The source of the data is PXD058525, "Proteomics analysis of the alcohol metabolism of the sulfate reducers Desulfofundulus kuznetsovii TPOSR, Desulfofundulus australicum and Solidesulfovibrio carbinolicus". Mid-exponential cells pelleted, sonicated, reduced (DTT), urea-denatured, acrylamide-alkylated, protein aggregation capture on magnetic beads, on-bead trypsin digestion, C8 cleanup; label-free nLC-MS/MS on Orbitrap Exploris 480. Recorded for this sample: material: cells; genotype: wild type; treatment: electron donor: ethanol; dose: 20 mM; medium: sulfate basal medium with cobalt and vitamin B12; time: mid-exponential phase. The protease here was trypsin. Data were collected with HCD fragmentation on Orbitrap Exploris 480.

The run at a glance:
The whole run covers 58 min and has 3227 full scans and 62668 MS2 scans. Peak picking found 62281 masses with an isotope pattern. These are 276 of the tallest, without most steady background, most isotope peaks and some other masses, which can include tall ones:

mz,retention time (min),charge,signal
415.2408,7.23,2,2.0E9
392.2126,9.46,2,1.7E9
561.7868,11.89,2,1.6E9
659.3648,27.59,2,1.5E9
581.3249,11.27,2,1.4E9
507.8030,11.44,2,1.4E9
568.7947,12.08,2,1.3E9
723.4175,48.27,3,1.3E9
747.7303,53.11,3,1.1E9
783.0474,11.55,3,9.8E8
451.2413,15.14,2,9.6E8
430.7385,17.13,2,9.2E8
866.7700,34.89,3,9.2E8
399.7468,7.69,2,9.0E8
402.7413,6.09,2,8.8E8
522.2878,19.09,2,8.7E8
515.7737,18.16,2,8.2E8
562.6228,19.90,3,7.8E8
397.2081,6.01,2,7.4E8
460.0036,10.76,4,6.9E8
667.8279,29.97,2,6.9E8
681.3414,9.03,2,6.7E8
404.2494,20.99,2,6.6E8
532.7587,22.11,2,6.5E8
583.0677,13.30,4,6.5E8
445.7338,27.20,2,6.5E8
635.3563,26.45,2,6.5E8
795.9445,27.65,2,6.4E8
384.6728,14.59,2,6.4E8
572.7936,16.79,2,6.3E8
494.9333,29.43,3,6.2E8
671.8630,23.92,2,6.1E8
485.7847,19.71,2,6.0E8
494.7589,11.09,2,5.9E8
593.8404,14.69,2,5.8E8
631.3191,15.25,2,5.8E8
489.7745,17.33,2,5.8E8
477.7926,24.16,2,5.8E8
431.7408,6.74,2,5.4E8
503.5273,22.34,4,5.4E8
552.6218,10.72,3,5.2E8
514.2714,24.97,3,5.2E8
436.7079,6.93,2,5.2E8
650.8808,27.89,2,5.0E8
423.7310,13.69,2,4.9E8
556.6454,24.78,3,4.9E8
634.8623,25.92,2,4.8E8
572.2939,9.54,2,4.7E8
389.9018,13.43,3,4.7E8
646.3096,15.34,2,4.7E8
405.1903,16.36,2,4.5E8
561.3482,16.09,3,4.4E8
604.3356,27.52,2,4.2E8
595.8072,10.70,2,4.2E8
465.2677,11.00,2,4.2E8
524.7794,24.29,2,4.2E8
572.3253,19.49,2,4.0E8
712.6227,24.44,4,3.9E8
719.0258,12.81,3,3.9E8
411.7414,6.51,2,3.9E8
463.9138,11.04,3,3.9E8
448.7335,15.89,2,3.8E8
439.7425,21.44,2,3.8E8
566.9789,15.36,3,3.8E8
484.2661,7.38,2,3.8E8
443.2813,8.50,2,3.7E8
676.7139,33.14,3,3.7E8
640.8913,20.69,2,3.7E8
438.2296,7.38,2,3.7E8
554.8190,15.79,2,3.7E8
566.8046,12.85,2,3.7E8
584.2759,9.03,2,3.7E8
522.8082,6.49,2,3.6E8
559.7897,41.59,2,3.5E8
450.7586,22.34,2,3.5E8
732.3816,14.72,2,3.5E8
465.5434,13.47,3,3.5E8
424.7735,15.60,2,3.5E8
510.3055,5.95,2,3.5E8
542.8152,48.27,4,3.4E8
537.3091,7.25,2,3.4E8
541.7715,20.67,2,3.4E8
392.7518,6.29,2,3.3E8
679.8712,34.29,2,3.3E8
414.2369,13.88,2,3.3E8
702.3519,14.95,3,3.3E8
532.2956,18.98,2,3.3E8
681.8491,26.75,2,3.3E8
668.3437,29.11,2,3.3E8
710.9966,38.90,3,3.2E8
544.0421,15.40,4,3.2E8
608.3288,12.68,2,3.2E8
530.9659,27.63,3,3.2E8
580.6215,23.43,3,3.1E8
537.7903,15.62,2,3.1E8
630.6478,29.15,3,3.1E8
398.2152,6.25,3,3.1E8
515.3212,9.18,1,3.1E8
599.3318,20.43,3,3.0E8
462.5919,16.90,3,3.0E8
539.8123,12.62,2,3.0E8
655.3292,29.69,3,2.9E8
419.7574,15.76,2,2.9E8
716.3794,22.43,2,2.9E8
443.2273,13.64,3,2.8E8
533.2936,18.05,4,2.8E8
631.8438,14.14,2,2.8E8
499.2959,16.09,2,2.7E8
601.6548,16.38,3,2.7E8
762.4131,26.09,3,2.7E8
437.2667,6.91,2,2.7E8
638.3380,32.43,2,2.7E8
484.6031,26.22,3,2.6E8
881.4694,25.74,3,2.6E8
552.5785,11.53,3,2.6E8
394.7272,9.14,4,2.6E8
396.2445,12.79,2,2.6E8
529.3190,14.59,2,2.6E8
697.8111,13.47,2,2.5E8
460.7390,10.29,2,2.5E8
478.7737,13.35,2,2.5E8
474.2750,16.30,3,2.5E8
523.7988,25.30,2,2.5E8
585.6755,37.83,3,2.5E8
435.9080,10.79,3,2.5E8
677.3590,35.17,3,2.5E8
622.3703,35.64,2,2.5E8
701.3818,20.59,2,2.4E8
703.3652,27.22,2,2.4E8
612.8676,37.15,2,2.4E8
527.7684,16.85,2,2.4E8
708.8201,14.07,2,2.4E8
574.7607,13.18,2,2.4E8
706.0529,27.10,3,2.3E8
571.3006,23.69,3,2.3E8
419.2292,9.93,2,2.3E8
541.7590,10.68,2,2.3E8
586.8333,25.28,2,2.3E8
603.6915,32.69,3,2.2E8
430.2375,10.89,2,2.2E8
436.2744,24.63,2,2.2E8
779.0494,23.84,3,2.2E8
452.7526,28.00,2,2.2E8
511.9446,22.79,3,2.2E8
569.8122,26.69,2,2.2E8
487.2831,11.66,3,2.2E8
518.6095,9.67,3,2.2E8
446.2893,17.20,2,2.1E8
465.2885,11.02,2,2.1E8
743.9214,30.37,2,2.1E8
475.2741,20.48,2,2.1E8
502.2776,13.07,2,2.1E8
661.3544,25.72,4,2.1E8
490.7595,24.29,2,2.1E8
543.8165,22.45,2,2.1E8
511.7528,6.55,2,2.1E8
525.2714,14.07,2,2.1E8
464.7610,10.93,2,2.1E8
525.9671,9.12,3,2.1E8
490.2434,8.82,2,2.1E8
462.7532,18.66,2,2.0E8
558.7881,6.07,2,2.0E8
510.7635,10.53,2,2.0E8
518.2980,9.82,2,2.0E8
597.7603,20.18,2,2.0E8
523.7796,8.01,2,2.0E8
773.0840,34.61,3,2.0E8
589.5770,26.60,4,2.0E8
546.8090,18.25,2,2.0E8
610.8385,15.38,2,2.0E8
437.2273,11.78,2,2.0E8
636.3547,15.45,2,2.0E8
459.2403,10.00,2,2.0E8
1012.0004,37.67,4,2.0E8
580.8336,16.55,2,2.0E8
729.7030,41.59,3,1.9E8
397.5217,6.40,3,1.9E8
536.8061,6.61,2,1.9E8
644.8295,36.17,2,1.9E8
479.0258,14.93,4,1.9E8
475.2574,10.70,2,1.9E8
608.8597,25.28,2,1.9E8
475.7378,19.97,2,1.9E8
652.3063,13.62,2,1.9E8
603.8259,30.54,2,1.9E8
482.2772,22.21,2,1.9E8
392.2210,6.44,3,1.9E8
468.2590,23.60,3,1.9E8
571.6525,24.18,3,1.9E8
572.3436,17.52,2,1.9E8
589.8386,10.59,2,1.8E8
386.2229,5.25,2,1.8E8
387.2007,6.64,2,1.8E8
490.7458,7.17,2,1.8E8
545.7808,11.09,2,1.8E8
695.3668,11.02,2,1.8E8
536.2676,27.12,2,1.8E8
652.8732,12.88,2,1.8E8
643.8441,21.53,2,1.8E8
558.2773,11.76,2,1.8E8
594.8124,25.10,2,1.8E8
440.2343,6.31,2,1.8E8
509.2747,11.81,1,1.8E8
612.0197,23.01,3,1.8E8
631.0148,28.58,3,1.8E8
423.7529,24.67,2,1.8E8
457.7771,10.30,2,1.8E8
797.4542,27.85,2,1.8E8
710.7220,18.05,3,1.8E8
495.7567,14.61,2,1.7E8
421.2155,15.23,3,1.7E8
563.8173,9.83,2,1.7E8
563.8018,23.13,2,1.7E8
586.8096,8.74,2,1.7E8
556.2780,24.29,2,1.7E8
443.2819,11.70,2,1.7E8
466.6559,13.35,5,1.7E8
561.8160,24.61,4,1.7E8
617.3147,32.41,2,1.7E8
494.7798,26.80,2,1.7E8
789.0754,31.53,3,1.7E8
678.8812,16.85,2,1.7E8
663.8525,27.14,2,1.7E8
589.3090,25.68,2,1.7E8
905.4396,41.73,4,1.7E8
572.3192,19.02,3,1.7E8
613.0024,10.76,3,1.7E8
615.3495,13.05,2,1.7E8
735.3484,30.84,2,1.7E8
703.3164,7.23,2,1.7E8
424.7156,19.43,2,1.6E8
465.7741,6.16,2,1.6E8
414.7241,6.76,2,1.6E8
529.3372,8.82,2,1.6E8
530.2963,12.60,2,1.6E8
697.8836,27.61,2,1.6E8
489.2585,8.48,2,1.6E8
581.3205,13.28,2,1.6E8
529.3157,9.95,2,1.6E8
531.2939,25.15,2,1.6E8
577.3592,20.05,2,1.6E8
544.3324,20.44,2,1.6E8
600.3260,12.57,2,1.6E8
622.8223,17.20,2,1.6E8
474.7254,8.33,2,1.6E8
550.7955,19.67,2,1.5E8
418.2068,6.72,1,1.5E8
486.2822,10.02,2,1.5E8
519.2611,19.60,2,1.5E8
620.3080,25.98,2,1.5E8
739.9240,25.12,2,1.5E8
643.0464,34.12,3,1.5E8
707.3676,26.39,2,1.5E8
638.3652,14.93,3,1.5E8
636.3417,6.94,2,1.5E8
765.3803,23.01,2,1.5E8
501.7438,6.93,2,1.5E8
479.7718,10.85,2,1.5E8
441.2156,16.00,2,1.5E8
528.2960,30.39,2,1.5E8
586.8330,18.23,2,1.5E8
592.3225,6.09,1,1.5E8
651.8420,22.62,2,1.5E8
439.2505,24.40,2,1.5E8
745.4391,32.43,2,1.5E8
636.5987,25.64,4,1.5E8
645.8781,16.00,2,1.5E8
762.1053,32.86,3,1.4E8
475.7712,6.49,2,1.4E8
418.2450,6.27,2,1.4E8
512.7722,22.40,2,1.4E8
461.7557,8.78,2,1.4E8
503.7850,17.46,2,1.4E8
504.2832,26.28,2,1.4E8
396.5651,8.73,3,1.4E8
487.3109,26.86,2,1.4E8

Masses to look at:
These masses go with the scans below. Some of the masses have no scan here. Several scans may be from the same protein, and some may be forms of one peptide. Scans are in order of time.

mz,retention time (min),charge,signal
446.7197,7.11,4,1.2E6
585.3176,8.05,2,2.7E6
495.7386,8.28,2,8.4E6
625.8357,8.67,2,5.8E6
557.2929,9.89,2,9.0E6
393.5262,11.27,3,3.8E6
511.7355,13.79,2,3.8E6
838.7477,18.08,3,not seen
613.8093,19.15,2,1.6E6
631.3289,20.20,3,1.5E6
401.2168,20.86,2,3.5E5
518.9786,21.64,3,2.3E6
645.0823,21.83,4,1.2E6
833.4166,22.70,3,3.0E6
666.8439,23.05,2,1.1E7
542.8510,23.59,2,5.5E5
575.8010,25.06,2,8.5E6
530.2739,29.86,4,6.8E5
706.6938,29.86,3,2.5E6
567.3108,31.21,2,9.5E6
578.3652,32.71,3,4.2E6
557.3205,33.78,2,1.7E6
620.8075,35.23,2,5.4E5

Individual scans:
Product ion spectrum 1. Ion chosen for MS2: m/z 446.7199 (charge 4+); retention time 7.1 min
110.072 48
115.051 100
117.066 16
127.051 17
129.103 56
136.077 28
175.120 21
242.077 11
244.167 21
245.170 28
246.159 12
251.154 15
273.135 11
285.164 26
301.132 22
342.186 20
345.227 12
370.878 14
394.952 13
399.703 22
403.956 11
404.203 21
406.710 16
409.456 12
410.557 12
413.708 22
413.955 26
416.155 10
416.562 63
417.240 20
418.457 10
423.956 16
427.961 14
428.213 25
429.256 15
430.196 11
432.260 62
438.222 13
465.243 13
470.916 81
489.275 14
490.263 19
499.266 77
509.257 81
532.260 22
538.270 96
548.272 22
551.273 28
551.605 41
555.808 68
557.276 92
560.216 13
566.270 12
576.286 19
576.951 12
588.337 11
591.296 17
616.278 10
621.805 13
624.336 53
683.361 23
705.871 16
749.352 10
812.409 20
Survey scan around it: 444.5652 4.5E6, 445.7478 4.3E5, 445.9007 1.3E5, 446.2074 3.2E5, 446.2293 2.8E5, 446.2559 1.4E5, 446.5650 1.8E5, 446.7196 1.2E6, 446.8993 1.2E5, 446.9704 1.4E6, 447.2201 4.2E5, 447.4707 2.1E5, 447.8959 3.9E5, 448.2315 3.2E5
ID: GGGSDYHLGKEGGHSVAR (almost certain, 99%)
From: L-aspartate oxidase (nadB, A0A4P6HL14, Solidesulfovibrio carbinolicus)
What each peak is: 110.072 -> immonium H | 115.051 -> b2 | 136.077 -> immonium Y | 175.120 -> y1 | 246.159 -> y2 | 251.154 -> int(HL) | 273.135 -> int(YH-CO) | 285.164 -> y5++ | 301.132 -> int(YH) | 342.186 -> y7++ | 345.227 -> y3 | 370.878 -> y11+++ | 403.956 -> y15++++ | 404.203 -> y15++++ isotope | 406.710 -> y8++ | 416.562 -> y12+++ | 432.260 -> y4 | 470.916 -> y13+++ | 490.263 -> y10-H2O++ | 499.266 -> y10++ | 509.257 -> y14+++ | 538.270 -> y15+++ | 555.808 -> y11++ | 557.276 -> y16+++ | 576.286 -> y17+++ | 624.336 -> y12++ | 683.361 -> y7 | 705.871 -> y13++ | 812.409 -> y8

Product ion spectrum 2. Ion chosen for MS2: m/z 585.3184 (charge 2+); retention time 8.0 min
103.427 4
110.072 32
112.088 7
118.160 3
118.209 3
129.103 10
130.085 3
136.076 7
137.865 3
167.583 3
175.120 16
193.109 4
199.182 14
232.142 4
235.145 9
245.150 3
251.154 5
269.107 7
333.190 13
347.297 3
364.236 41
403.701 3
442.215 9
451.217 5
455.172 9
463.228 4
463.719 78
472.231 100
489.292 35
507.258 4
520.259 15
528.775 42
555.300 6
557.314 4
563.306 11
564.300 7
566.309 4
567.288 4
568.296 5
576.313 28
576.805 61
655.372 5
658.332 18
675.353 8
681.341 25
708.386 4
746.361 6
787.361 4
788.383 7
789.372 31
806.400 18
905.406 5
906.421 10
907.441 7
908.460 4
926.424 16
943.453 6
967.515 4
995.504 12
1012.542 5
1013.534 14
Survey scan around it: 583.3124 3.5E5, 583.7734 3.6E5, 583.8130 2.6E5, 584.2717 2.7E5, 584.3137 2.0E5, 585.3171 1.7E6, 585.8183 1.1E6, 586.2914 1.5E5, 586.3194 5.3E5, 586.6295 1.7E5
ID: ILHMADRTGR (almost certain, 99%)
From: L-aspartate oxidase (nadB, A0A4P6HL14, Solidesulfovibrio carbinolicus)
What each peak is: 110.072 -> immonium H | 112.088 -> immonium R-NH3 | 175.120 -> y1 | 199.182 -> a2 | 232.142 -> y2 | 269.107 -> int(HM) | 333.190 -> y3 | 364.236 -> b3 | 403.701 -> y7++ | 455.172 -> int(HMAD) | 463.228 -> y8-H2O++ | 463.719 -> y8-NH3++ | 472.231 -> y8++ | 489.292 -> y4 | 520.259 -> y9-NH3++ | 528.775 -> y9++ | 566.309 -> b5 | 576.313 -> precursor-H2O++ | 576.805 -> precursor-NH3++ | 658.332 -> y6-NH3 | 675.353 -> y6 | 681.341 -> b6 | 788.383 -> y7-H2O | 789.372 -> y7-NH3 | 806.400 -> y7 | 926.424 -> y8-NH3 | 943.453 -> y8 | 967.515 -> a9 | 995.504 -> b9

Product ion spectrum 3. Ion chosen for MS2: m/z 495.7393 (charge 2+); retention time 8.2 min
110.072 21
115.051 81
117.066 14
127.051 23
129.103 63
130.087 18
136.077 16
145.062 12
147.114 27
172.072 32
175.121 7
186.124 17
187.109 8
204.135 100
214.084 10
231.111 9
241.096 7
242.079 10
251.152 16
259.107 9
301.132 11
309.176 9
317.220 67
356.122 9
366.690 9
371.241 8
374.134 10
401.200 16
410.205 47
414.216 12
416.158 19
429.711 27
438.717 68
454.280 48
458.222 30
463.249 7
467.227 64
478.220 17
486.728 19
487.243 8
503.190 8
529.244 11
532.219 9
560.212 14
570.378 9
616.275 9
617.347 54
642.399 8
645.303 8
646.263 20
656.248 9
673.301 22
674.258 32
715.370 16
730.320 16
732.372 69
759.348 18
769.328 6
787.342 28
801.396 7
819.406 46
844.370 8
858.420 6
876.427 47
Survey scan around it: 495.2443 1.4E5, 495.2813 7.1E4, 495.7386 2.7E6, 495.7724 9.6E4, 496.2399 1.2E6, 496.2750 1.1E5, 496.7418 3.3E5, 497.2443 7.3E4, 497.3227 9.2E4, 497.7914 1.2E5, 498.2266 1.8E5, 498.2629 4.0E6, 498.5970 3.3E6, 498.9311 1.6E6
ID: GGGSDYHLGK (almost certain, 99%)
From: L-aspartate oxidase (nadB, A0A4P6HL14, Solidesulfovibrio carbinolicus)
What each peak is: 110.072 -> immonium H | 115.051 -> b2 | 117.066 -> int(GS-CO) | 127.051 -> int(GS-H2O) | 129.103 -> y1-H2O | 130.087 -> y1-NH3 | 136.077 -> immonium Y | 145.062 -> int(GS) | 147.114 -> y1 | 172.072 -> b3 | 186.124 -> y2-H2O | 187.109 -> y2-NH3 | 204.135 -> y2 | 231.111 -> a4 | 241.096 -> b4-H2O | 251.152 -> int(HL) | 259.107 -> b4 | 301.132 -> int(YH) | 309.176 -> y5++ | 317.220 -> y3 | 356.122 -> b5-H2O | 366.690 -> y6++ | 374.134 -> b5 | 401.200 -> y7-H2O++ | 410.205 -> y7++ | 414.216 -> int(YHL) | 416.158 -> int(DYH) | 429.711 -> y8-H2O++ | 438.717 -> y8++ | 454.280 -> y4 | 458.222 -> y9-H2O++ | 467.227 -> y9++ | 486.728 -> precursor-H2O++ | 503.190 -> int(SDYH) | 529.244 -> int(DYHL) | 617.347 -> y5 | 646.263 -> a7 | 656.248 -> b7-H2O | 674.258 -> b7 | 732.372 -> y6 | 759.348 -> a8 | 769.328 -> b8-H2O | 787.342 -> b8 | 801.396 -> y7-H2O | 819.406 -> y7 | 844.370 -> b9 | 858.420 -> y8-H2O | 876.427 -> y8

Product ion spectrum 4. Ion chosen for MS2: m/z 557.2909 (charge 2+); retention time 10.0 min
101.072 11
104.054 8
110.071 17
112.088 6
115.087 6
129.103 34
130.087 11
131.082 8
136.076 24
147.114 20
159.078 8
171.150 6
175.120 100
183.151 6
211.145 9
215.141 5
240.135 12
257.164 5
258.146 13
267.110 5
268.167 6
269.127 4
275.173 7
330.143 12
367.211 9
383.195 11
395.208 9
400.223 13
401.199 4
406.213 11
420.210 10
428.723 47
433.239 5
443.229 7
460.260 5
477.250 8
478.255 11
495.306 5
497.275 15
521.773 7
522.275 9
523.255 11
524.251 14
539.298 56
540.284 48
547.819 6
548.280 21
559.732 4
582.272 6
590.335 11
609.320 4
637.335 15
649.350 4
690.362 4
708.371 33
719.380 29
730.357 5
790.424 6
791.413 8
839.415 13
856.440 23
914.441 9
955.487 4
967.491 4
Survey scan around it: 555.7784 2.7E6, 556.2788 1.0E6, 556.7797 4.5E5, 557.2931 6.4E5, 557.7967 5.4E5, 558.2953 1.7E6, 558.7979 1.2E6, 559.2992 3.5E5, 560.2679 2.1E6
ID: ASVHEIAMQK (almost certain, 99%)
From: HlyD family secretion protein (C3Y92_18950, A0A4P6HPH9, Solidesulfovibrio carbinolicus)
What each peak is: 101.072 -> immonium Q | 104.054 -> immonium M | 110.071 -> immonium H | 129.103 -> y1-H2O | 130.087 -> y1-NH3 | 131.082 -> a2 | 147.114 -> y1 | 159.078 -> b2 | 240.135 -> b3-H2O | 257.164 -> y2-H2O | 258.146 -> b3 | 267.110 -> int(HE) | 275.173 -> y2 | 367.211 -> a4 | 395.208 -> b4 | 406.213 -> y3 | 420.210 -> b8++ | 428.723 -> y7++ | 477.250 -> y4 | 478.255 -> y8++ | 521.773 -> y9++ | 522.275 -> y9++ isotope | 524.251 -> b5 | 590.335 -> y5 | 637.335 -> b6 | 690.362 -> b7-H2O | 708.371 -> b7 | 719.380 -> y6 | 839.415 -> b8 | 856.440 -> y7

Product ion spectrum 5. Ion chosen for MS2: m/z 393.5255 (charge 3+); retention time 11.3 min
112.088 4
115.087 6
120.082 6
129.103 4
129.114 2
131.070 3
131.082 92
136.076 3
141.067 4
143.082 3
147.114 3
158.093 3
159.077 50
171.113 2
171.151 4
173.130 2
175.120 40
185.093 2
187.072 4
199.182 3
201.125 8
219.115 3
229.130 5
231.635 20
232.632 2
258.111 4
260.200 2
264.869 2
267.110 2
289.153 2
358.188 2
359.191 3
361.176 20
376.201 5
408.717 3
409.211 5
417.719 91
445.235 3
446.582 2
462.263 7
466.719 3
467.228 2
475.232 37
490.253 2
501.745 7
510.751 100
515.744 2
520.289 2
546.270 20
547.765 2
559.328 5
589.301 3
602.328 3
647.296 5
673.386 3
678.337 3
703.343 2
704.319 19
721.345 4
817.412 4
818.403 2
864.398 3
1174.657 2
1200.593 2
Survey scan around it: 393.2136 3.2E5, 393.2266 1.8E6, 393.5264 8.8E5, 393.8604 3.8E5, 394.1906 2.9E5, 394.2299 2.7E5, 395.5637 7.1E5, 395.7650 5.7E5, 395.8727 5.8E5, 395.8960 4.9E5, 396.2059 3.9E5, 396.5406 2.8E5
ID: SAADLGSDMRR (almost certain, 99%)
From: HlyD family secretion protein (C3Y92_18950, A0A4P6HPH9, Solidesulfovibrio carbinolicus)
What each peak is: 112.088 -> immonium R-NH3 | 115.087 -> int(AA-CO) | 129.114 -> immonium R | 131.082 -> a2 | 141.067 -> b2-H2O | 143.082 -> int(AA) | 158.093 -> y1-NH3 | 159.077 -> b2 | 171.113 -> int(LG) | 175.120 -> y1 | 187.072 -> int(AD) | 231.635 -> y3++ | 258.111 -> int(AAD) | 289.153 -> y4++ | 361.176 -> y6++ | 408.717 -> y7-H2O++ | 417.719 -> y7++ | 445.235 -> y3-NH3 | 462.263 -> y3 | 466.719 -> y8-NH3++ | 475.232 -> y8++ | 501.745 -> y9-H2O++ | 510.751 -> y9++ | 546.270 -> y10++ | 647.296 -> y5-NH3 | 704.319 -> y6-NH3 | 721.345 -> y6

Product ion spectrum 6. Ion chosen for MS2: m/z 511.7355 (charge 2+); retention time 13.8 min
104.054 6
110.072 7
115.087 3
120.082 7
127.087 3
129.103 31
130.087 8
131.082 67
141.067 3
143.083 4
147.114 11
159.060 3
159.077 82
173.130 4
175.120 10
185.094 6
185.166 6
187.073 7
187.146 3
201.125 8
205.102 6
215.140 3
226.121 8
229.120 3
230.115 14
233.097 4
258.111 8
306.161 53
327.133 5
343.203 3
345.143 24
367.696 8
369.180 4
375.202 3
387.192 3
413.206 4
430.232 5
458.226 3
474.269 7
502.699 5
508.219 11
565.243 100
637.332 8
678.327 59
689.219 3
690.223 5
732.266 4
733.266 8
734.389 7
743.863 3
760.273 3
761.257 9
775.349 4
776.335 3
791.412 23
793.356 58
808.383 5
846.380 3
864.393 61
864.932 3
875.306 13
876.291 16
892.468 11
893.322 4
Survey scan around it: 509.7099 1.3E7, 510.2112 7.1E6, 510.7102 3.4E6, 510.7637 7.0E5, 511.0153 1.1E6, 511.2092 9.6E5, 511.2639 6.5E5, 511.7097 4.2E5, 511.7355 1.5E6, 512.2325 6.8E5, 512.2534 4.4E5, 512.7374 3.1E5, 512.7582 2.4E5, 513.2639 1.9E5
Against scan 5, the neutral mass is about 156.10 Da lighter. Recurring here: that scan's b2 and y1. Shifted by that mass: scan 5's y3 to 306.161 (y2 here), y6 to 565.243 (y5 here).
ID: SAADLGSDMR (almost certain, 99%)
From: HlyD family secretion protein (C3Y92_18950, A0A4P6HPH9, Solidesulfovibrio carbinolicus)
What each peak is: 104.054 -> immonium M | 115.087 -> int(AA-CO) | 131.082 -> a2 | 141.067 -> b2-H2O | 143.083 -> int(AA) | 159.077 -> b2 | 175.120 -> y1 | 187.073 -> int(AD) | 201.125 -> int(DL-CO) | 229.120 -> int(DL) | 230.115 -> b3 | 258.111 -> int(AAD) | 306.161 -> y2 | 327.133 -> b4-H2O | 345.143 -> b4 | 430.232 -> a5 | 458.226 -> b5 | 508.219 -> y4 | 565.243 -> y5 | 678.327 -> y6 | 775.349 -> y7-H2O | 776.335 -> y7-NH3 | 793.356 -> y7 | 846.380 -> y8-H2O | 864.393 -> y8

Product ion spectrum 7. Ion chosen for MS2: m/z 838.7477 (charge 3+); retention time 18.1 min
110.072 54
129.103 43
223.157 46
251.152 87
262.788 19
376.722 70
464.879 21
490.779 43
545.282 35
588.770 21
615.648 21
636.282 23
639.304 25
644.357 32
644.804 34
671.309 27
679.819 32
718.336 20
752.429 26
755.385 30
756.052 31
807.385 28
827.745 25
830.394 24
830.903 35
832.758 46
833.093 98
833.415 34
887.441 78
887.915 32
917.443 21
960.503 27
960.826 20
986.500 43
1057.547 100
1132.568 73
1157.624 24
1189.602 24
ID: QRELENM[Oxidation]AGNQAVAVNEVANNAR (highly likely, 90%)
From: HlyD family secretion protein (C3Y92_18950, A0A4P6HPH9, Solidesulfovibrio carbinolicus)
What each peak is: 545.282 -> y5 | 639.304 -> b5-NH3 | 644.357 -> y6 | 671.309 -> b12-NH3++ | 679.819 -> b12++ | 755.385 -> y7-H2O | 832.758 -> precursor-H2O+++ | 833.093 -> precursor-H2O+++ isotope | 887.441 -> y8 | 986.500 -> y9 | 1057.547 -> y10

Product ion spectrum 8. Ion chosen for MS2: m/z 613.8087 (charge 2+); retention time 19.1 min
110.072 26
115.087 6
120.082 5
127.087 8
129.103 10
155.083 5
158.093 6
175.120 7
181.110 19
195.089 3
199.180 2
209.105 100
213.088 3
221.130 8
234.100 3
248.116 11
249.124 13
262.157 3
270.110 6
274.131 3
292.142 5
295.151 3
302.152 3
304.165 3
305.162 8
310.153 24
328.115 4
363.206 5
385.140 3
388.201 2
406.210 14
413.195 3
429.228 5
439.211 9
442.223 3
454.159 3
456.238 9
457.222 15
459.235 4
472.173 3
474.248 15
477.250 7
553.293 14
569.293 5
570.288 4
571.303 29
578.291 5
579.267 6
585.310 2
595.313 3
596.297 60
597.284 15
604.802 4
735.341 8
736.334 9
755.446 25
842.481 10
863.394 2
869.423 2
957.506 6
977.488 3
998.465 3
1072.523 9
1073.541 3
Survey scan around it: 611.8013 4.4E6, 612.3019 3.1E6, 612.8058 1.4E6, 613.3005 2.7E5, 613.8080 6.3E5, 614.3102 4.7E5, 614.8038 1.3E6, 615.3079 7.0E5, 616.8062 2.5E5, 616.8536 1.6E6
ID: GPDDSPQLLER (almost certain, 99%)
From: L-aspartate oxidase (nadB, A0A4P6HL14, Solidesulfovibrio carbinolicus)
What each peak is: 127.087 -> a2 | 155.083 -> b2 | 158.093 -> y1-NH3 | 175.120 -> y1 | 270.110 -> b3 | 304.165 -> y2 | 385.140 -> b4 | 454.159 -> b5-H2O | 472.173 -> b5 | 604.802 -> precursor-H2O++ | 755.446 -> y6 | 842.481 -> y7 | 957.506 -> y8 | 1072.523 -> y9

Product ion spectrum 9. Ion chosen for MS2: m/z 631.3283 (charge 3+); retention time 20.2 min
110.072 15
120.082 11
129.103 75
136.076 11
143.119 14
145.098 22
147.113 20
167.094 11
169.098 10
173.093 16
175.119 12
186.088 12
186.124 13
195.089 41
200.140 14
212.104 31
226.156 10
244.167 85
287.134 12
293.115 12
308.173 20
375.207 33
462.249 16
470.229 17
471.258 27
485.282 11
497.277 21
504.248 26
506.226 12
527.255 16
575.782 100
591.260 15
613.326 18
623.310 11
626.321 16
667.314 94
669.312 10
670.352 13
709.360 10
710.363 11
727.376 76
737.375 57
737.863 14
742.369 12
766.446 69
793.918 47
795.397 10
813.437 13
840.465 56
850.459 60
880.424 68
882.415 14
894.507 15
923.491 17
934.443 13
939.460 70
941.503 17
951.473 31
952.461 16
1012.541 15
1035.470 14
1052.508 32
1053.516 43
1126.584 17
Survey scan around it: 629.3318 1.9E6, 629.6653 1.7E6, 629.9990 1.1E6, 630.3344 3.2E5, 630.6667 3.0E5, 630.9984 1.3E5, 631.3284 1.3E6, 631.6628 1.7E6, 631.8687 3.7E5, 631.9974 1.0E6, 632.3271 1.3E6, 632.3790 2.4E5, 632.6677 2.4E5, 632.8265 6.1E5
ID: KAPTQGSGITANVYEMPK (almost certain, 99%)
From: HlyD family secretion protein (C3Y92_18950, A0A4P6HPH9, Solidesulfovibrio carbinolicus)
What each peak is: 129.103 -> y1-H2O | 136.076 -> immonium Y | 145.098 -> int(TA-CO) | 147.113 -> y1 | 169.098 -> int(AP) | 173.093 -> int(TA) | 186.088 -> int(QG) | 200.140 -> b2 | 226.156 -> y2-H2O | 244.167 -> y2 | 287.134 -> int(TQG) | 293.115 -> int(YE) | 375.207 -> y3 | 462.249 -> b10-H2O++ | 471.258 -> b10++ | 504.248 -> y4 | 506.226 -> int(NVYE) | 613.326 -> b13++ | 667.314 -> y5 | 670.352 -> b7 | 709.360 -> b8-H2O | 727.376 -> b8 | 840.465 -> b9 | 880.424 -> y7 | 923.491 -> b10-H2O | 934.443 -> y8-NH3 | 941.503 -> b10 | 951.473 -> y8 | 1012.541 -> b11 | 1035.470 -> y9-NH3 | 1052.508 -> y9 | 1126.584 -> b12

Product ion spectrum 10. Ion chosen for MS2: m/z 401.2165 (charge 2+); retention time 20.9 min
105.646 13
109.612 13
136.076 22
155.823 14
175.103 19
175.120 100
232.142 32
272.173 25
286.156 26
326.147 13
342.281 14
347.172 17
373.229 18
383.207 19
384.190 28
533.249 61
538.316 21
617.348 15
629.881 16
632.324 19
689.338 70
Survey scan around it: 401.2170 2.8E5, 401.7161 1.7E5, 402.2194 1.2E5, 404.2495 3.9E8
ID: no reliable match

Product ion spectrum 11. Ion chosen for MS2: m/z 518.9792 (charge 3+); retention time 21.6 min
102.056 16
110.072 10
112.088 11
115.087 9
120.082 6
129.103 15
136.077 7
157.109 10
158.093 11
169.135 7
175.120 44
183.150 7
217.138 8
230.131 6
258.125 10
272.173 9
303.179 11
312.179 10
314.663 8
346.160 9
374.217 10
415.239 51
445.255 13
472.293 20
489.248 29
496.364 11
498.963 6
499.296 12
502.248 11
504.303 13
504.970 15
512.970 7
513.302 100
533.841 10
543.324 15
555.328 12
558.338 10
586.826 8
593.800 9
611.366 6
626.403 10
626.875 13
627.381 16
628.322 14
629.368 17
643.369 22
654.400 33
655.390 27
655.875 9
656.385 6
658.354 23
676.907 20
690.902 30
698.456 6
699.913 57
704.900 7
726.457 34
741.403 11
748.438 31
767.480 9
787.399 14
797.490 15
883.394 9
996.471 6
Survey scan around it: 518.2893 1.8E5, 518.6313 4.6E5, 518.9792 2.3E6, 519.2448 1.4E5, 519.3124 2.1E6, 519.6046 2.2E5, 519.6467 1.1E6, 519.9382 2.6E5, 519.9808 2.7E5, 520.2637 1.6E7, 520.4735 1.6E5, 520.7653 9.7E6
ID: RLLITEALRGEGAR (almost certain, 99%)
From: L-aspartate oxidase (nadB, A0A4P6HL14, Solidesulfovibrio carbinolicus)
What each peak is: 102.056 -> immonium E | 112.088 -> immonium R-NH3 | 157.109 -> y1-H2O | 158.093 -> y1-NH3 | 175.120 -> y1 | 303.179 -> y3 | 314.663 -> y6-NH3++ | 415.239 -> y8++ | 489.248 -> y5 | 496.364 -> b4 | 512.970 -> precursor-H2O+++ | 513.302 -> precursor-NH3+++ | 533.841 -> b9++ | 586.826 -> y11++ | 626.875 -> b11++ | 627.381 -> b11++ isotope | 628.322 -> y6-NH3 | 643.369 -> y12++ | 655.390 -> b12++ | 690.902 -> b13++ | 698.456 -> a6 | 699.913 -> y13++ | 726.457 -> b6 | 741.403 -> y7-NH3 | 797.490 -> b7
Likely interfering peptide: VRPTTVLEDATVPR [z=3] - 272.173 -> y2 | 472.293 -> y4 | 543.324 -> y5 | 555.328 -> b5 | 654.400 -> b6 | 658.354 -> y6 | 767.480 -> b7 | 787.399 -> y7

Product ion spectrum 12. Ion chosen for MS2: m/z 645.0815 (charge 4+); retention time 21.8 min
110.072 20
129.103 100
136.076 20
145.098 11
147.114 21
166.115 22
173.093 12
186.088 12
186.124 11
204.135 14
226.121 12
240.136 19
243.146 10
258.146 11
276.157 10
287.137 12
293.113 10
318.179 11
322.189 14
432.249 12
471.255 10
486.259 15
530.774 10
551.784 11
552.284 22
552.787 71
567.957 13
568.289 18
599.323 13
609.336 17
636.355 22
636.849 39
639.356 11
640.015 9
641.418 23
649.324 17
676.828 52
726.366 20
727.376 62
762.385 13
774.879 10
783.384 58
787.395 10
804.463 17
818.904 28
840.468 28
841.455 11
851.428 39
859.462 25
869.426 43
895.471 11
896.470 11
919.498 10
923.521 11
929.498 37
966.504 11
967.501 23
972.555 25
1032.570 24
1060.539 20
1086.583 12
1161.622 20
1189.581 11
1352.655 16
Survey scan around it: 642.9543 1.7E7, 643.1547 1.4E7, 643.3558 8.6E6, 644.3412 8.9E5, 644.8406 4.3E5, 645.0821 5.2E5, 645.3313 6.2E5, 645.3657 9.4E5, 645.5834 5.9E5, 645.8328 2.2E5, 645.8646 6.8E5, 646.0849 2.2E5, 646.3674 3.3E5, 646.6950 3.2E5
Against scan 9, the neutral mass is about 685.33 Da heavier. Shared peaks include that scan's b8, b9, b10++ and y1. Shifted by that mass: scan 9's y2 to 929.498 (y8 here), y3 to 1060.539 (y9 here), y4 to 1189.581 (y10 here), y5 to 1352.655 (y11 here).
ID: KAPTQGSGITANVYEMPKEAVEEK (highly likely, 90%)
From: HlyD family secretion protein (C3Y92_18950, A0A4P6HPH9, Solidesulfovibrio carbinolicus)
What each peak is: 129.103 -> y1-H2O | 136.076 -> immonium Y | 147.114 -> y1 | 258.146 -> y2-H2O | 276.157 -> y2 | 287.137 -> int(TQG) | 471.255 -> b10++ | 486.259 -> y4-H2O | 530.774 -> y9++ | 676.828 -> y11++ | 726.366 -> y12++ | 727.376 -> b8 | 783.384 -> y13++ | 818.904 -> y14++ | 840.468 -> b9 | 869.426 -> y15++ | 929.498 -> y8 | 1060.539 -> y9 | 1189.581 -> y10 | 1352.655 -> y11
Likely interfering peptide: KELDYPLLNKG [z=2] - 204.135 -> y2 | 318.179 -> y3 | 649.324 -> b5 | 804.463 -> y7 | 859.462 -> b7 | 919.498 -> y8 | 1086.583 -> b9 | 1161.622 -> y10

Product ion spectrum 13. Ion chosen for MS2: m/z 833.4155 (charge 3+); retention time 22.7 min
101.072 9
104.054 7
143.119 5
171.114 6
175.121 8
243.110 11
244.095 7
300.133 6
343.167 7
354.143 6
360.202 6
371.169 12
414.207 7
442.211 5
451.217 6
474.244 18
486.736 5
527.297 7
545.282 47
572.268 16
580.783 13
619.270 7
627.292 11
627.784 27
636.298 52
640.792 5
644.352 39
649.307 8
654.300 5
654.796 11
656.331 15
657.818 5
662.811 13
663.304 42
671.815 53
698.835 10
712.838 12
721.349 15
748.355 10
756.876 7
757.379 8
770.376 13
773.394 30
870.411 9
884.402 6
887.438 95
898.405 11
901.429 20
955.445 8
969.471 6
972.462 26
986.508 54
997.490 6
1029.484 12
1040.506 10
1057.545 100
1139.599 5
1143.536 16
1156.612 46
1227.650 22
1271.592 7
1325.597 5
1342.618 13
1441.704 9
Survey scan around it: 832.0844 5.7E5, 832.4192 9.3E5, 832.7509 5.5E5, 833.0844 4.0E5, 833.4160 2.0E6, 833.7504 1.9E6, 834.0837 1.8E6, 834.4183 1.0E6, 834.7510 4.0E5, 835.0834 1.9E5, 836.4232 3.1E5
Compared with scan 7, this peptide measures about 16.00 Da lighter. The peaks in common include that scan's y5, y6, y8, y9 and y10. Shifted by that mass, divided by the ion's charge: scan 7's b12++ to 671.815.
ID: QRELENMAGNQAVAVNEVANNAR (almost certain, 99%)
From: HlyD family secretion protein (C3Y92_18950, A0A4P6HPH9, Solidesulfovibrio carbinolicus)
What each peak is: 101.072 -> a1 | 104.054 -> immonium M | 143.119 -> int(AV-CO) | 171.114 -> int(AV) | 175.121 -> y1 | 243.110 -> int(NQ) | 244.095 -> int(EN) | 300.133 -> int(GNQ) | 360.202 -> y3 | 371.169 -> int(AGNQ) | 414.207 -> b3 | 442.211 -> b7-H2O++ | 451.217 -> b7++ | 474.244 -> y4 | 486.736 -> b8++ | 527.297 -> b4 | 545.282 -> y5 | 572.268 -> b10++ | 627.292 -> b11-H2O++ | 627.784 -> b11-NH3++ | 636.298 -> b11++ | 644.352 -> y6 | 662.811 -> b12-H2O++ | 663.304 -> b12-NH3++ | 671.815 -> b12++ | 712.838 -> b13-NH3++ | 721.349 -> b13++ | 748.355 -> b14-NH3++ | 756.876 -> b14++ | 757.379 -> b14++ isotope | 773.394 -> y7 | 870.411 -> y8-NH3 | 884.402 -> b7-NH3 | 887.438 -> y8 | 901.429 -> b7 | 955.445 -> b8-NH3 | 972.462 -> b8 | 986.508 -> y9 | 1029.484 -> b9 | 1057.545 -> y10 | 1143.536 -> b10 | 1156.612 -> y11 | 1227.650 -> y12 | 1271.592 -> b11 | 1325.597 -> b12-NH3 | 1342.618 -> b12 | 1441.704 -> b13

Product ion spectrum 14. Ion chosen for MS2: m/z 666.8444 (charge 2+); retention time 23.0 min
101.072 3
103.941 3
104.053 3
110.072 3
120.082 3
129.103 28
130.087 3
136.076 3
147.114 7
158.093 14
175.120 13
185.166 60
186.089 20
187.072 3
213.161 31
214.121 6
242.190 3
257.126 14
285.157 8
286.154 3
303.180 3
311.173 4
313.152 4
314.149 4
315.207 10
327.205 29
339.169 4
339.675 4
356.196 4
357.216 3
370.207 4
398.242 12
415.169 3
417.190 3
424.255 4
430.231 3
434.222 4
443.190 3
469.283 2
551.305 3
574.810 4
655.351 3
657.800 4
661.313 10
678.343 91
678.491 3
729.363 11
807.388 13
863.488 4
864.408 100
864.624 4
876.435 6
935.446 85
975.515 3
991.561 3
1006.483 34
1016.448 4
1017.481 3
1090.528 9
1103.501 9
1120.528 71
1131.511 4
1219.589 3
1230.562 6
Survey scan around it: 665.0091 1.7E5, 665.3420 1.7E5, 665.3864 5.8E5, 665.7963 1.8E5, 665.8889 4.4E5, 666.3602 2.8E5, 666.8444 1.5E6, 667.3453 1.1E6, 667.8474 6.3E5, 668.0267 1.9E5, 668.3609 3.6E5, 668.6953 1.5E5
ID: LVNAAGEPFMQR (almost certain, 99%)
From: L-aspartate oxidase (nadB, A0A4P6HL14, Solidesulfovibrio carbinolicus)
What each peak is: 101.072 -> immonium Q | 104.053 -> immonium M | 120.082 -> immonium F | 158.093 -> y1-NH3 | 175.120 -> y1 | 185.166 -> a2 | 186.089 -> int(NA) | 187.072 -> int(GE) | 213.161 -> b2 | 214.121 -> int(VN) | 257.126 -> int(NAA) | 285.157 -> int(VNA) | 286.154 -> y2-NH3 | 303.180 -> y2 | 314.149 -> int(NAAG) | 327.205 -> b3 | 356.196 -> int(VNAA) | 398.242 -> b4 | 417.190 -> y3-NH3 | 434.222 -> y3 | 469.283 -> b5 | 655.351 -> b7 | 661.313 -> y5-NH3 | 678.343 -> y5 | 807.388 -> y6 | 864.408 -> y7 | 935.446 -> y8 | 1006.483 -> y9 | 1103.501 -> y10-NH3 | 1120.528 -> y10 | 1219.589 -> y11

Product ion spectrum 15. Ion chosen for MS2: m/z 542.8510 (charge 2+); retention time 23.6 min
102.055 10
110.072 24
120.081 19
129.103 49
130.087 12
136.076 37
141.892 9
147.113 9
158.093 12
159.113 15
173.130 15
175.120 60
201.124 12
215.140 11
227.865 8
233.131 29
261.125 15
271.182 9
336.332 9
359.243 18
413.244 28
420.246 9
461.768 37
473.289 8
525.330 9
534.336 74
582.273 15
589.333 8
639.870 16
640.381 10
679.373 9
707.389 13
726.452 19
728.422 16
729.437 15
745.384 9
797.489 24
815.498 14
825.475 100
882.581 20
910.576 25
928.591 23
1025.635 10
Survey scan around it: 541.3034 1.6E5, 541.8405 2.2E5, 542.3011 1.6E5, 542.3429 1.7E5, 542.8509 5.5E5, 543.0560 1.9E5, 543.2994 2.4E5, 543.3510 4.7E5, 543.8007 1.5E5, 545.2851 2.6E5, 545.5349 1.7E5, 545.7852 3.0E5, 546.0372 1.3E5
Compared with scan 11, this peptide measures about 470.23 Da lighter. Shared peaks include scan 11's b6, b7 and y1.
ID: RLLITEALR (almost certain, 99%)
From: L-aspartate oxidase (nadB, A0A4P6HL14, Solidesulfovibrio carbinolicus)
What each peak is: 102.055 -> immonium E | 158.093 -> y1-NH3 | 175.120 -> y1 | 359.243 -> y3 | 534.336 -> precursor-NH3++ | 589.333 -> y5 | 726.452 -> b6 | 797.489 -> b7 | 815.498 -> y7 | 882.581 -> a8 | 910.576 -> b8 | 928.591 -> y8

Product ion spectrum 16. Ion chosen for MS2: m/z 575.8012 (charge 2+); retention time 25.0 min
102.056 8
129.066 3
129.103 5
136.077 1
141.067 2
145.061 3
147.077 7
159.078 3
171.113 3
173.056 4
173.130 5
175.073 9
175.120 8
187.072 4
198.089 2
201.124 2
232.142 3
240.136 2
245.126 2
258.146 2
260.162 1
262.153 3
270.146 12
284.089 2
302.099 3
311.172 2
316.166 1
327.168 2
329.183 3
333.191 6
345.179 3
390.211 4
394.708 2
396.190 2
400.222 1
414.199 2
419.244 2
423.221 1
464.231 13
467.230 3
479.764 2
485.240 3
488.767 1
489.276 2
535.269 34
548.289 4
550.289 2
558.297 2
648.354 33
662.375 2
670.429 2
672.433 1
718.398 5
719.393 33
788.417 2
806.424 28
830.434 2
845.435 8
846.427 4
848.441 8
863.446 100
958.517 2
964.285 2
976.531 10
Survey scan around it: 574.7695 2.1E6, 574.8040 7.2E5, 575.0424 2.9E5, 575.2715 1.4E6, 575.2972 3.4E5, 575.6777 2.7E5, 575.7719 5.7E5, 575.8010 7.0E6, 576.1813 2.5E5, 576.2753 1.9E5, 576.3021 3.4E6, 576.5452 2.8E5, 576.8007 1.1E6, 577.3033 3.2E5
ID: SSIGSALAMASR (almost certain, 99%)
From: L-aspartate oxidase (nadB, A0A4P6HL14, Solidesulfovibrio carbinolicus)
What each peak is: 141.067 -> int(SA-H2O) | 145.061 -> int(GS) | 147.077 -> a2 | 159.078 -> int(SA) | 171.113 -> int(IG) | 173.130 -> int(SI-CO) | 175.073 -> b2 | 175.120 -> y1 | 201.124 -> int(SI) | 240.136 -> int(SIG-H2O) | 245.126 -> y2-NH3 | 258.146 -> int(SIG) | 260.162 -> a3 | 262.153 -> y2 | 270.146 -> b3-H2O | 316.166 -> y3-NH3 | 327.168 -> b4-H2O | 329.183 -> int(IGSA) | 333.191 -> y3 | 345.179 -> b4 | 394.708 -> y8-H2O++ | 414.199 -> b5-H2O | 423.221 -> y9-H2O++ | 464.231 -> y4 | 479.764 -> y10-H2O++ | 485.240 -> b6-H2O | 488.767 -> y10++ | 535.269 -> y5 | 648.354 -> y6 | 719.393 -> y7 | 788.417 -> y8-H2O | 806.424 -> y8 | 845.435 -> y9-H2O | 863.446 -> y9 | 958.517 -> y10-H2O | 976.531 -> y10
Likely interfering peptide: DGEEGLEMIR [z=2] - 173.056 -> b2 | 302.099 -> b3 | 419.244 -> y3 | 548.289 -> y4 | 718.398 -> y6

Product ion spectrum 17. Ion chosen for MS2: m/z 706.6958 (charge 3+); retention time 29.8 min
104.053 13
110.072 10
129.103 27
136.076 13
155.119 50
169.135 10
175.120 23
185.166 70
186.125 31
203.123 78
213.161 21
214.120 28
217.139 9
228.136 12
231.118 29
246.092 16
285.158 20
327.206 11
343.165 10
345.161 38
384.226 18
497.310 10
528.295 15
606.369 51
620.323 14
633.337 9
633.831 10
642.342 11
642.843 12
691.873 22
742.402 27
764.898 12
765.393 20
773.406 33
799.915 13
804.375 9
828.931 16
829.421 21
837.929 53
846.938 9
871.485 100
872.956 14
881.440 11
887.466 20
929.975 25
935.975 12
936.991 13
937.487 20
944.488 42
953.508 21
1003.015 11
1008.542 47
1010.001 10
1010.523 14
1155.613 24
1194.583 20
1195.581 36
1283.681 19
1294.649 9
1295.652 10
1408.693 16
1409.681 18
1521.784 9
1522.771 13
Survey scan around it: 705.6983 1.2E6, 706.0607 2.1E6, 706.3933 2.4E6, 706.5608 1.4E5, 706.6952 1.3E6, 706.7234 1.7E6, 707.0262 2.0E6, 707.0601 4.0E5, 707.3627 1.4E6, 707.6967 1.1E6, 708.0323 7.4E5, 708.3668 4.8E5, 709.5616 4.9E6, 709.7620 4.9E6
ID: VMNVEYVQFHPTTLFHR (almost certain, 99%)
From: L-aspartate oxidase (nadB, A0A4P6HL14, Solidesulfovibrio carbinolicus)
What each peak is: 104.053 -> immonium M | 110.072 -> immonium H | 136.076 -> immonium Y | 175.120 -> y1 | 186.125 -> int(NV-CO) | 203.123 -> a2 | 214.120 -> int(NV) | 228.136 -> int(VQ) | 231.118 -> b2 | 246.092 -> int(MN) | 343.165 -> int(NVE) | 345.161 -> b3 | 633.337 -> y10-H2O++ | 633.831 -> y10-NH3++ | 642.342 -> y10++ | 642.843 -> y10++ isotope | 691.873 -> y11++ | 764.898 -> y12-NH3++ | 765.393 -> y12-NH3++ isotope | 773.406 -> y12++ | 828.931 -> y13-H2O++ | 829.421 -> y13-NH3++ | 837.929 -> y13++ | 871.485 -> y7 | 887.466 -> y14++ | 935.975 -> y15-NH3++ | 944.488 -> y15++ | 1008.542 -> y8 | 1010.001 -> y16++ | 1155.613 -> y9 | 1283.681 -> y10

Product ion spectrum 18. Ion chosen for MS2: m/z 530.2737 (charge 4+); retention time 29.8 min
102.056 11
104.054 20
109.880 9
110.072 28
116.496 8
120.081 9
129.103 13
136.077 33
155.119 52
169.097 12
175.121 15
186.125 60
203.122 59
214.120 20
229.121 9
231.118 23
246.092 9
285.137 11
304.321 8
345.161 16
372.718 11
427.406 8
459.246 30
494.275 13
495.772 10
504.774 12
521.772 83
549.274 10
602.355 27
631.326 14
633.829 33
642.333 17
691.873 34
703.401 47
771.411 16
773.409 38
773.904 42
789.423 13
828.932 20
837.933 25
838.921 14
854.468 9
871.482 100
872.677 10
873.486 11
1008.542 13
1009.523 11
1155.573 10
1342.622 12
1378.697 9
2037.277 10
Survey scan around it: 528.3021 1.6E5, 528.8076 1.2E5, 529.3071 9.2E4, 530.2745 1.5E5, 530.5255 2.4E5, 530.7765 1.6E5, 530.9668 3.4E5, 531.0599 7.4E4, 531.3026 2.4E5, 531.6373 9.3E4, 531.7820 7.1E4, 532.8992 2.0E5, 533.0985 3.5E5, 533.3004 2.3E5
The same neutral mass as scan 17, at another charge and at about the same time. Shared peaks include scan 17's b3, y1, y7, y8, y10++, y11++, y12++ and y13++.
ID: VMNVEYVQFHPTTLFHR (almost certain, 99%)
From: L-aspartate oxidase (nadB, A0A4P6HL14, Solidesulfovibrio carbinolicus)
What each peak is: 102.056 -> immonium E | 104.054 -> immonium M | 110.072 -> immonium H | 120.081 -> immonium F | 136.077 -> immonium Y | 175.121 -> y1 | 186.125 -> int(NV-CO) | 203.122 -> a2 | 214.120 -> int(NV) | 229.121 -> int(VE) | 231.118 -> b2 | 246.092 -> int(MN) | 285.137 -> int(FH) | 345.161 -> b3 | 459.246 -> y3 | 495.772 -> y8-H2O++ | 504.774 -> y8++ | 633.829 -> y10-NH3++ | 642.333 -> y10++ | 691.873 -> y11++ | 773.409 -> y12++ | 773.904 -> y12++ isotope | 828.932 -> y13-H2O++ | 837.933 -> y13++ | 854.468 -> y7-NH3 | 871.482 -> y7 | 1008.542 -> y8

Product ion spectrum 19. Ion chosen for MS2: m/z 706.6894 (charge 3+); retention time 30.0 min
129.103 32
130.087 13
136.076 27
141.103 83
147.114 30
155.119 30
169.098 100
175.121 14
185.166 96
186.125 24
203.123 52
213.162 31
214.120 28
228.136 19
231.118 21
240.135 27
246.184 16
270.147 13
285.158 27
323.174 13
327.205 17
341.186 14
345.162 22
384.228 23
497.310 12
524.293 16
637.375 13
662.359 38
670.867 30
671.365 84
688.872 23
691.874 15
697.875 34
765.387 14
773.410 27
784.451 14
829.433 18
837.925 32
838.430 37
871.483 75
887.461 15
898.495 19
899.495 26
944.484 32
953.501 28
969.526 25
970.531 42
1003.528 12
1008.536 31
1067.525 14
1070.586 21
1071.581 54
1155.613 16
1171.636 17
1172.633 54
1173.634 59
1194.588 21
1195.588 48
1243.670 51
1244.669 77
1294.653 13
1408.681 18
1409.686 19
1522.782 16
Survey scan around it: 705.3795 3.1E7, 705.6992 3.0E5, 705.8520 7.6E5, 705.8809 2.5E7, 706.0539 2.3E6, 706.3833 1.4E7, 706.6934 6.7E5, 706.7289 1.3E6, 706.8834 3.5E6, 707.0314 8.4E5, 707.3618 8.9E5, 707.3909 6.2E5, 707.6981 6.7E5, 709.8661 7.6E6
Same precursor as scan 17 and at about the same time. Recurring here: that scan's y7, y8, y9, y11++, y12++, y13++, y14++ and y15++.
ID: VMNVEYVQFHPTTLFHR (highly likely, 90%)
From: L-aspartate oxidase (nadB, A0A4P6HL14, Solidesulfovibrio carbinolicus)
What each peak is: 136.076 -> immonium Y | 175.121 -> y1 | 203.123 -> a2 | 231.118 -> b2 | 345.162 -> b3 | 691.874 -> y11++ | 773.410 -> y12++ | 837.925 -> y13++ | 838.430 -> y13++ isotope | 871.483 -> y7 | 887.461 -> y14++ | 944.484 -> y15++ | 1008.536 -> y8 | 1155.613 -> y9

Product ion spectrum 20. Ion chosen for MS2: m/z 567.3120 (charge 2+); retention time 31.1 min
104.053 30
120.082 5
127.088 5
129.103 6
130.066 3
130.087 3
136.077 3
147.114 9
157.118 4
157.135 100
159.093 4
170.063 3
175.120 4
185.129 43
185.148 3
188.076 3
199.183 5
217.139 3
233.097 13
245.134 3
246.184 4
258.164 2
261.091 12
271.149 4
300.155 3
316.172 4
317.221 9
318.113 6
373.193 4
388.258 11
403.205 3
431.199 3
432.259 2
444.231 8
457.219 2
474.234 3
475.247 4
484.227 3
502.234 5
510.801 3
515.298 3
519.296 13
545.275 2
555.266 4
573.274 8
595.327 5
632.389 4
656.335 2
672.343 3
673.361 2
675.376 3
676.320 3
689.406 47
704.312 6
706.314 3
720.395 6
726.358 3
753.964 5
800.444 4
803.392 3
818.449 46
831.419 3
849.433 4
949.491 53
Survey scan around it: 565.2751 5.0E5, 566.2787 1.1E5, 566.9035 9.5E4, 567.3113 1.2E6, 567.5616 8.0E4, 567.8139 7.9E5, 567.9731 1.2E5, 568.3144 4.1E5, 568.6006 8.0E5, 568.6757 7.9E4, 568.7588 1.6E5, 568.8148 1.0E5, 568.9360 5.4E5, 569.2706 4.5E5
ID: AIMEGLMAAVK (almost certain, 99%)
From: L-aspartate oxidase (nadB, A0A4P6HL14, Solidesulfovibrio carbinolicus)
What each peak is: 104.053 -> immonium M | 129.103 -> y1-H2O | 130.087 -> y1-NH3 | 147.114 -> y1 | 157.135 -> a2 | 185.129 -> b2 | 217.139 -> int(IM-CO) | 233.097 -> int(ME-CO) | 245.134 -> int(IM) | 246.184 -> y2 | 261.091 -> int(ME) | 300.155 -> int(EGL) | 316.172 -> b3 | 317.221 -> y3 | 318.113 -> int(MEG) | 373.193 -> int(GLMA) | 388.258 -> y4 | 431.199 -> int(IMEG) | 475.247 -> y9++ | 484.227 -> b5-H2O | 502.234 -> b5 | 519.296 -> y5 | 632.389 -> y6 | 689.406 -> y7 | 800.444 -> y8-H2O | 818.449 -> y8 | 949.491 -> y9

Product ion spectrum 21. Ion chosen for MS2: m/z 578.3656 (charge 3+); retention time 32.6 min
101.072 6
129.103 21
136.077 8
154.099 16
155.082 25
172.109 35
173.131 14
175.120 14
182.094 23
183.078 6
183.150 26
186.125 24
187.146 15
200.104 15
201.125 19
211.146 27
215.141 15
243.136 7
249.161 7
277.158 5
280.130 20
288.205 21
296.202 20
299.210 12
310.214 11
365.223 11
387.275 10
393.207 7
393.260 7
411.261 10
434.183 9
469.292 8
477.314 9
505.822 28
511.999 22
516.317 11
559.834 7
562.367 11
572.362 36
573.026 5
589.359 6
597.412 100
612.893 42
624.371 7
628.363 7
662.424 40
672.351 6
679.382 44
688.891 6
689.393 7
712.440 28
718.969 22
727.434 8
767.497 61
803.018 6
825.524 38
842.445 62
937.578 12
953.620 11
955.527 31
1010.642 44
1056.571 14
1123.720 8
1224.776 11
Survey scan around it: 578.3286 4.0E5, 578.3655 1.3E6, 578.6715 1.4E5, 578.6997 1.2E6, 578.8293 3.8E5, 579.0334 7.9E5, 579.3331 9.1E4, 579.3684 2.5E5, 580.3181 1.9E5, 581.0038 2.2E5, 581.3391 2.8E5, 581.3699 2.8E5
ID: QAPLVTIGKLDPIIVR (almost certain, 99%)
From: HlyD family secretion protein (C3Y92_18950, A0A4P6HPH9, Solidesulfovibrio carbinolicus)
What each peak is: 101.072 -> a1 | 172.109 -> a2 | 175.120 -> y1 | 182.094 -> b2-H2O | 183.078 -> b2-NH3 | 183.150 -> int(PL-CO) | 186.125 -> int(GK) | 187.146 -> int(TI-CO) | 200.104 -> b2 | 211.146 -> int(PL) | 215.141 -> int(TI) | 280.130 -> b3-NH3 | 299.210 -> y5++ | 310.214 -> int(PLV) | 387.275 -> y3 | 411.261 -> int(PLVT) | 477.314 -> y8++ | 505.822 -> y9++ | 511.999 -> y14+++ | 559.834 -> b11-H2O++ | 562.367 -> y10++ | 572.362 -> precursor-H2O+++ | 597.412 -> y5 | 612.893 -> y11++ | 662.424 -> y12++ | 712.440 -> y6 | 718.969 -> y13++ | 767.497 -> y14++ | 803.018 -> y15++ | 825.524 -> y7 | 953.620 -> y8 | 1010.642 -> y9 | 1123.720 -> y10 | 1224.776 -> y11
Likely interfering peptide: VTIYYIDLR [z=2] - 201.125 -> b2 | 288.205 -> y2 | 516.317 -> y4 | 679.382 -> y5 | 842.445 -> y6 | 955.527 -> y7

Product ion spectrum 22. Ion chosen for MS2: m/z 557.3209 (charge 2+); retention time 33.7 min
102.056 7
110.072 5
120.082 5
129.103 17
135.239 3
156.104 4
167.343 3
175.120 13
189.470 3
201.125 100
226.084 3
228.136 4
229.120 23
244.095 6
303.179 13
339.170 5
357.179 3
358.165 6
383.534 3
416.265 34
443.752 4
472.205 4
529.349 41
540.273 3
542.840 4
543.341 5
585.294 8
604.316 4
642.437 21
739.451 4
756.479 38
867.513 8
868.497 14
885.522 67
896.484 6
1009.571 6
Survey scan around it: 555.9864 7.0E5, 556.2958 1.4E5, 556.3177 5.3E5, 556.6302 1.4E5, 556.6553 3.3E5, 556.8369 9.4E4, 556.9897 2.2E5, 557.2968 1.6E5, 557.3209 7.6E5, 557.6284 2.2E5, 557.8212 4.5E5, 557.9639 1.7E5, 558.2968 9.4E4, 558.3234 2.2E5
ID: DIENLLLQR (almost certain, 99%)
From: HlyD family secretion protein (C3Y92_18950, A0A4P6HPH9, Solidesulfovibrio carbinolicus)
What each peak is: 102.056 -> immonium E | 175.120 -> y1 | 201.125 -> a2 | 226.084 -> int(EN-H2O) | 228.136 -> int(NL) | 229.120 -> b2 | 244.095 -> int(EN) | 303.179 -> y2 | 339.170 -> int(IEN-H2O) | 357.179 -> int(IEN) | 358.165 -> b3 | 416.265 -> y3 | 472.205 -> b4 | 529.349 -> y4 | 585.294 -> b5 | 642.437 -> y5 | 739.451 -> y6-NH3 | 756.479 -> y6 | 867.513 -> y7-H2O | 868.497 -> y7-NH3 | 885.522 -> y7

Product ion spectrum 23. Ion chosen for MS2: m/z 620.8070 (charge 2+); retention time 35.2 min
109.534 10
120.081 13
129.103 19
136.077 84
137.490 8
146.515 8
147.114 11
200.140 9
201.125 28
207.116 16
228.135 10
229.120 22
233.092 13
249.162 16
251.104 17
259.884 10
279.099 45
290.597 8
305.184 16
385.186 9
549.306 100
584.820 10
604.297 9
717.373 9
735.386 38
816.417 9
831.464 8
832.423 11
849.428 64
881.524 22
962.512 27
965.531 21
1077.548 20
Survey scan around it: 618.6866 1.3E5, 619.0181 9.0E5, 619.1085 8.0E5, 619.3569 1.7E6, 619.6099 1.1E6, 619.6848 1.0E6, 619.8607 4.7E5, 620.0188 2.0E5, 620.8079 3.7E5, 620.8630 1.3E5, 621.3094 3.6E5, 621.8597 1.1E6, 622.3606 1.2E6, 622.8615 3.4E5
ID: YDINWPFSAK (almost certain, 99%)
From: HlyD family secretion protein (C3Y92_18950, A0A4P6HPH9, Solidesulfovibrio carbinolicus)
What each peak is: 120.081 -> immonium F | 129.103 -> y1-H2O | 136.077 -> immonium Y | 147.114 -> y1 | 200.140 -> y2-H2O | 201.125 -> y2-NH3 | 228.135 -> int(IN) | 229.120 -> int(DI) | 251.104 -> a2 | 279.099 -> b2 | 305.184 -> y3 | 549.306 -> y5 | 717.373 -> y6-H2O | 735.386 -> y6 | 849.428 -> y7 | 962.512 -> y8 | 1077.548 -> y9

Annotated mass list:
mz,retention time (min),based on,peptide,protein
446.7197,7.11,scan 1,GGGSDYHLGKEGGHSVAR,nadB
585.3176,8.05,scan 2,ILHMADRTGR,nadB
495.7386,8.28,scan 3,GGGSDYHLGK,nadB
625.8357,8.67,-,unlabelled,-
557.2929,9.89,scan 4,ASVHEIAMQK,HlyD family secretion protein (A0A4P6HPH9)
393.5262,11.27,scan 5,SAADLGSDMRR,HlyD family secretion protein (A0A4P6HPH9)
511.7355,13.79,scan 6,SAADLGSDMR,HlyD family secretion protein (A0A4P6HPH9)
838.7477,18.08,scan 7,QRELENM[Oxidation]AGNQAVAVNEVANNAR,HlyD family secretion protein (A0A4P6HPH9)
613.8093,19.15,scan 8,GPDDSPQLLER,nadB
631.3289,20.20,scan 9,KAPTQGSGITANVYEMPK,HlyD family secretion protein (A0A4P6HPH9)
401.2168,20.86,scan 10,unlabelled,-
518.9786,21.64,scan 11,RLLITEALRGEGAR,nadB
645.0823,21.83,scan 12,KAPTQGSGITANVYEMPKEAVEEK,HlyD family secretion protein (A0A4P6HPH9)
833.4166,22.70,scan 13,QRELENMAGNQAVAVNEVANNAR,HlyD family secretion protein (A0A4P6HPH9)
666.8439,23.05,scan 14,LVNAAGEPFMQR,nadB
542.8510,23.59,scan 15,RLLITEALR,nadB
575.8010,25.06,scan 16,SSIGSALAMASR,nadB
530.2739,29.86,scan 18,VMNVEYVQFHPTTLFHR,nadB
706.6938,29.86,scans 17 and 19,VMNVEYVQFHPTTLFHR,nadB
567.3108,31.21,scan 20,AIMEGLMAAVK,nadB
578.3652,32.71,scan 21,QAPLVTIGKLDPIIVR,HlyD family secretion protein (A0A4P6HPH9)
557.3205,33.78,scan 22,DIENLLLQR,HlyD family secretion protein (A0A4P6HPH9)
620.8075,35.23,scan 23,YDINWPFSAK,HlyD family secretion protein (A0A4P6HPH9)

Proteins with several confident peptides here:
- Scans 1, 2, 3, 8, 11, 14, 15, 16, 17, 18, 19 and 20: 10 peptides of L-aspartate oxidase (nadB, A0A4P6HL14, Solidesulfovibrio carbinolicus). These scans cover residues 57-67, 109-147, 223-234, 239-255 and 259-284 of its 526 residues.
- Scans 4, 5, 6, 7, 9, 12, 13, 21, 22 and 23: 9 peptides of HlyD family secretion protein (C3Y92_18950, A0A4P6HPH9, Solidesulfovibrio carbinolicus). These scans cover residues 39-48, 51-85, 148-179 and 243-268 of its 335 residues.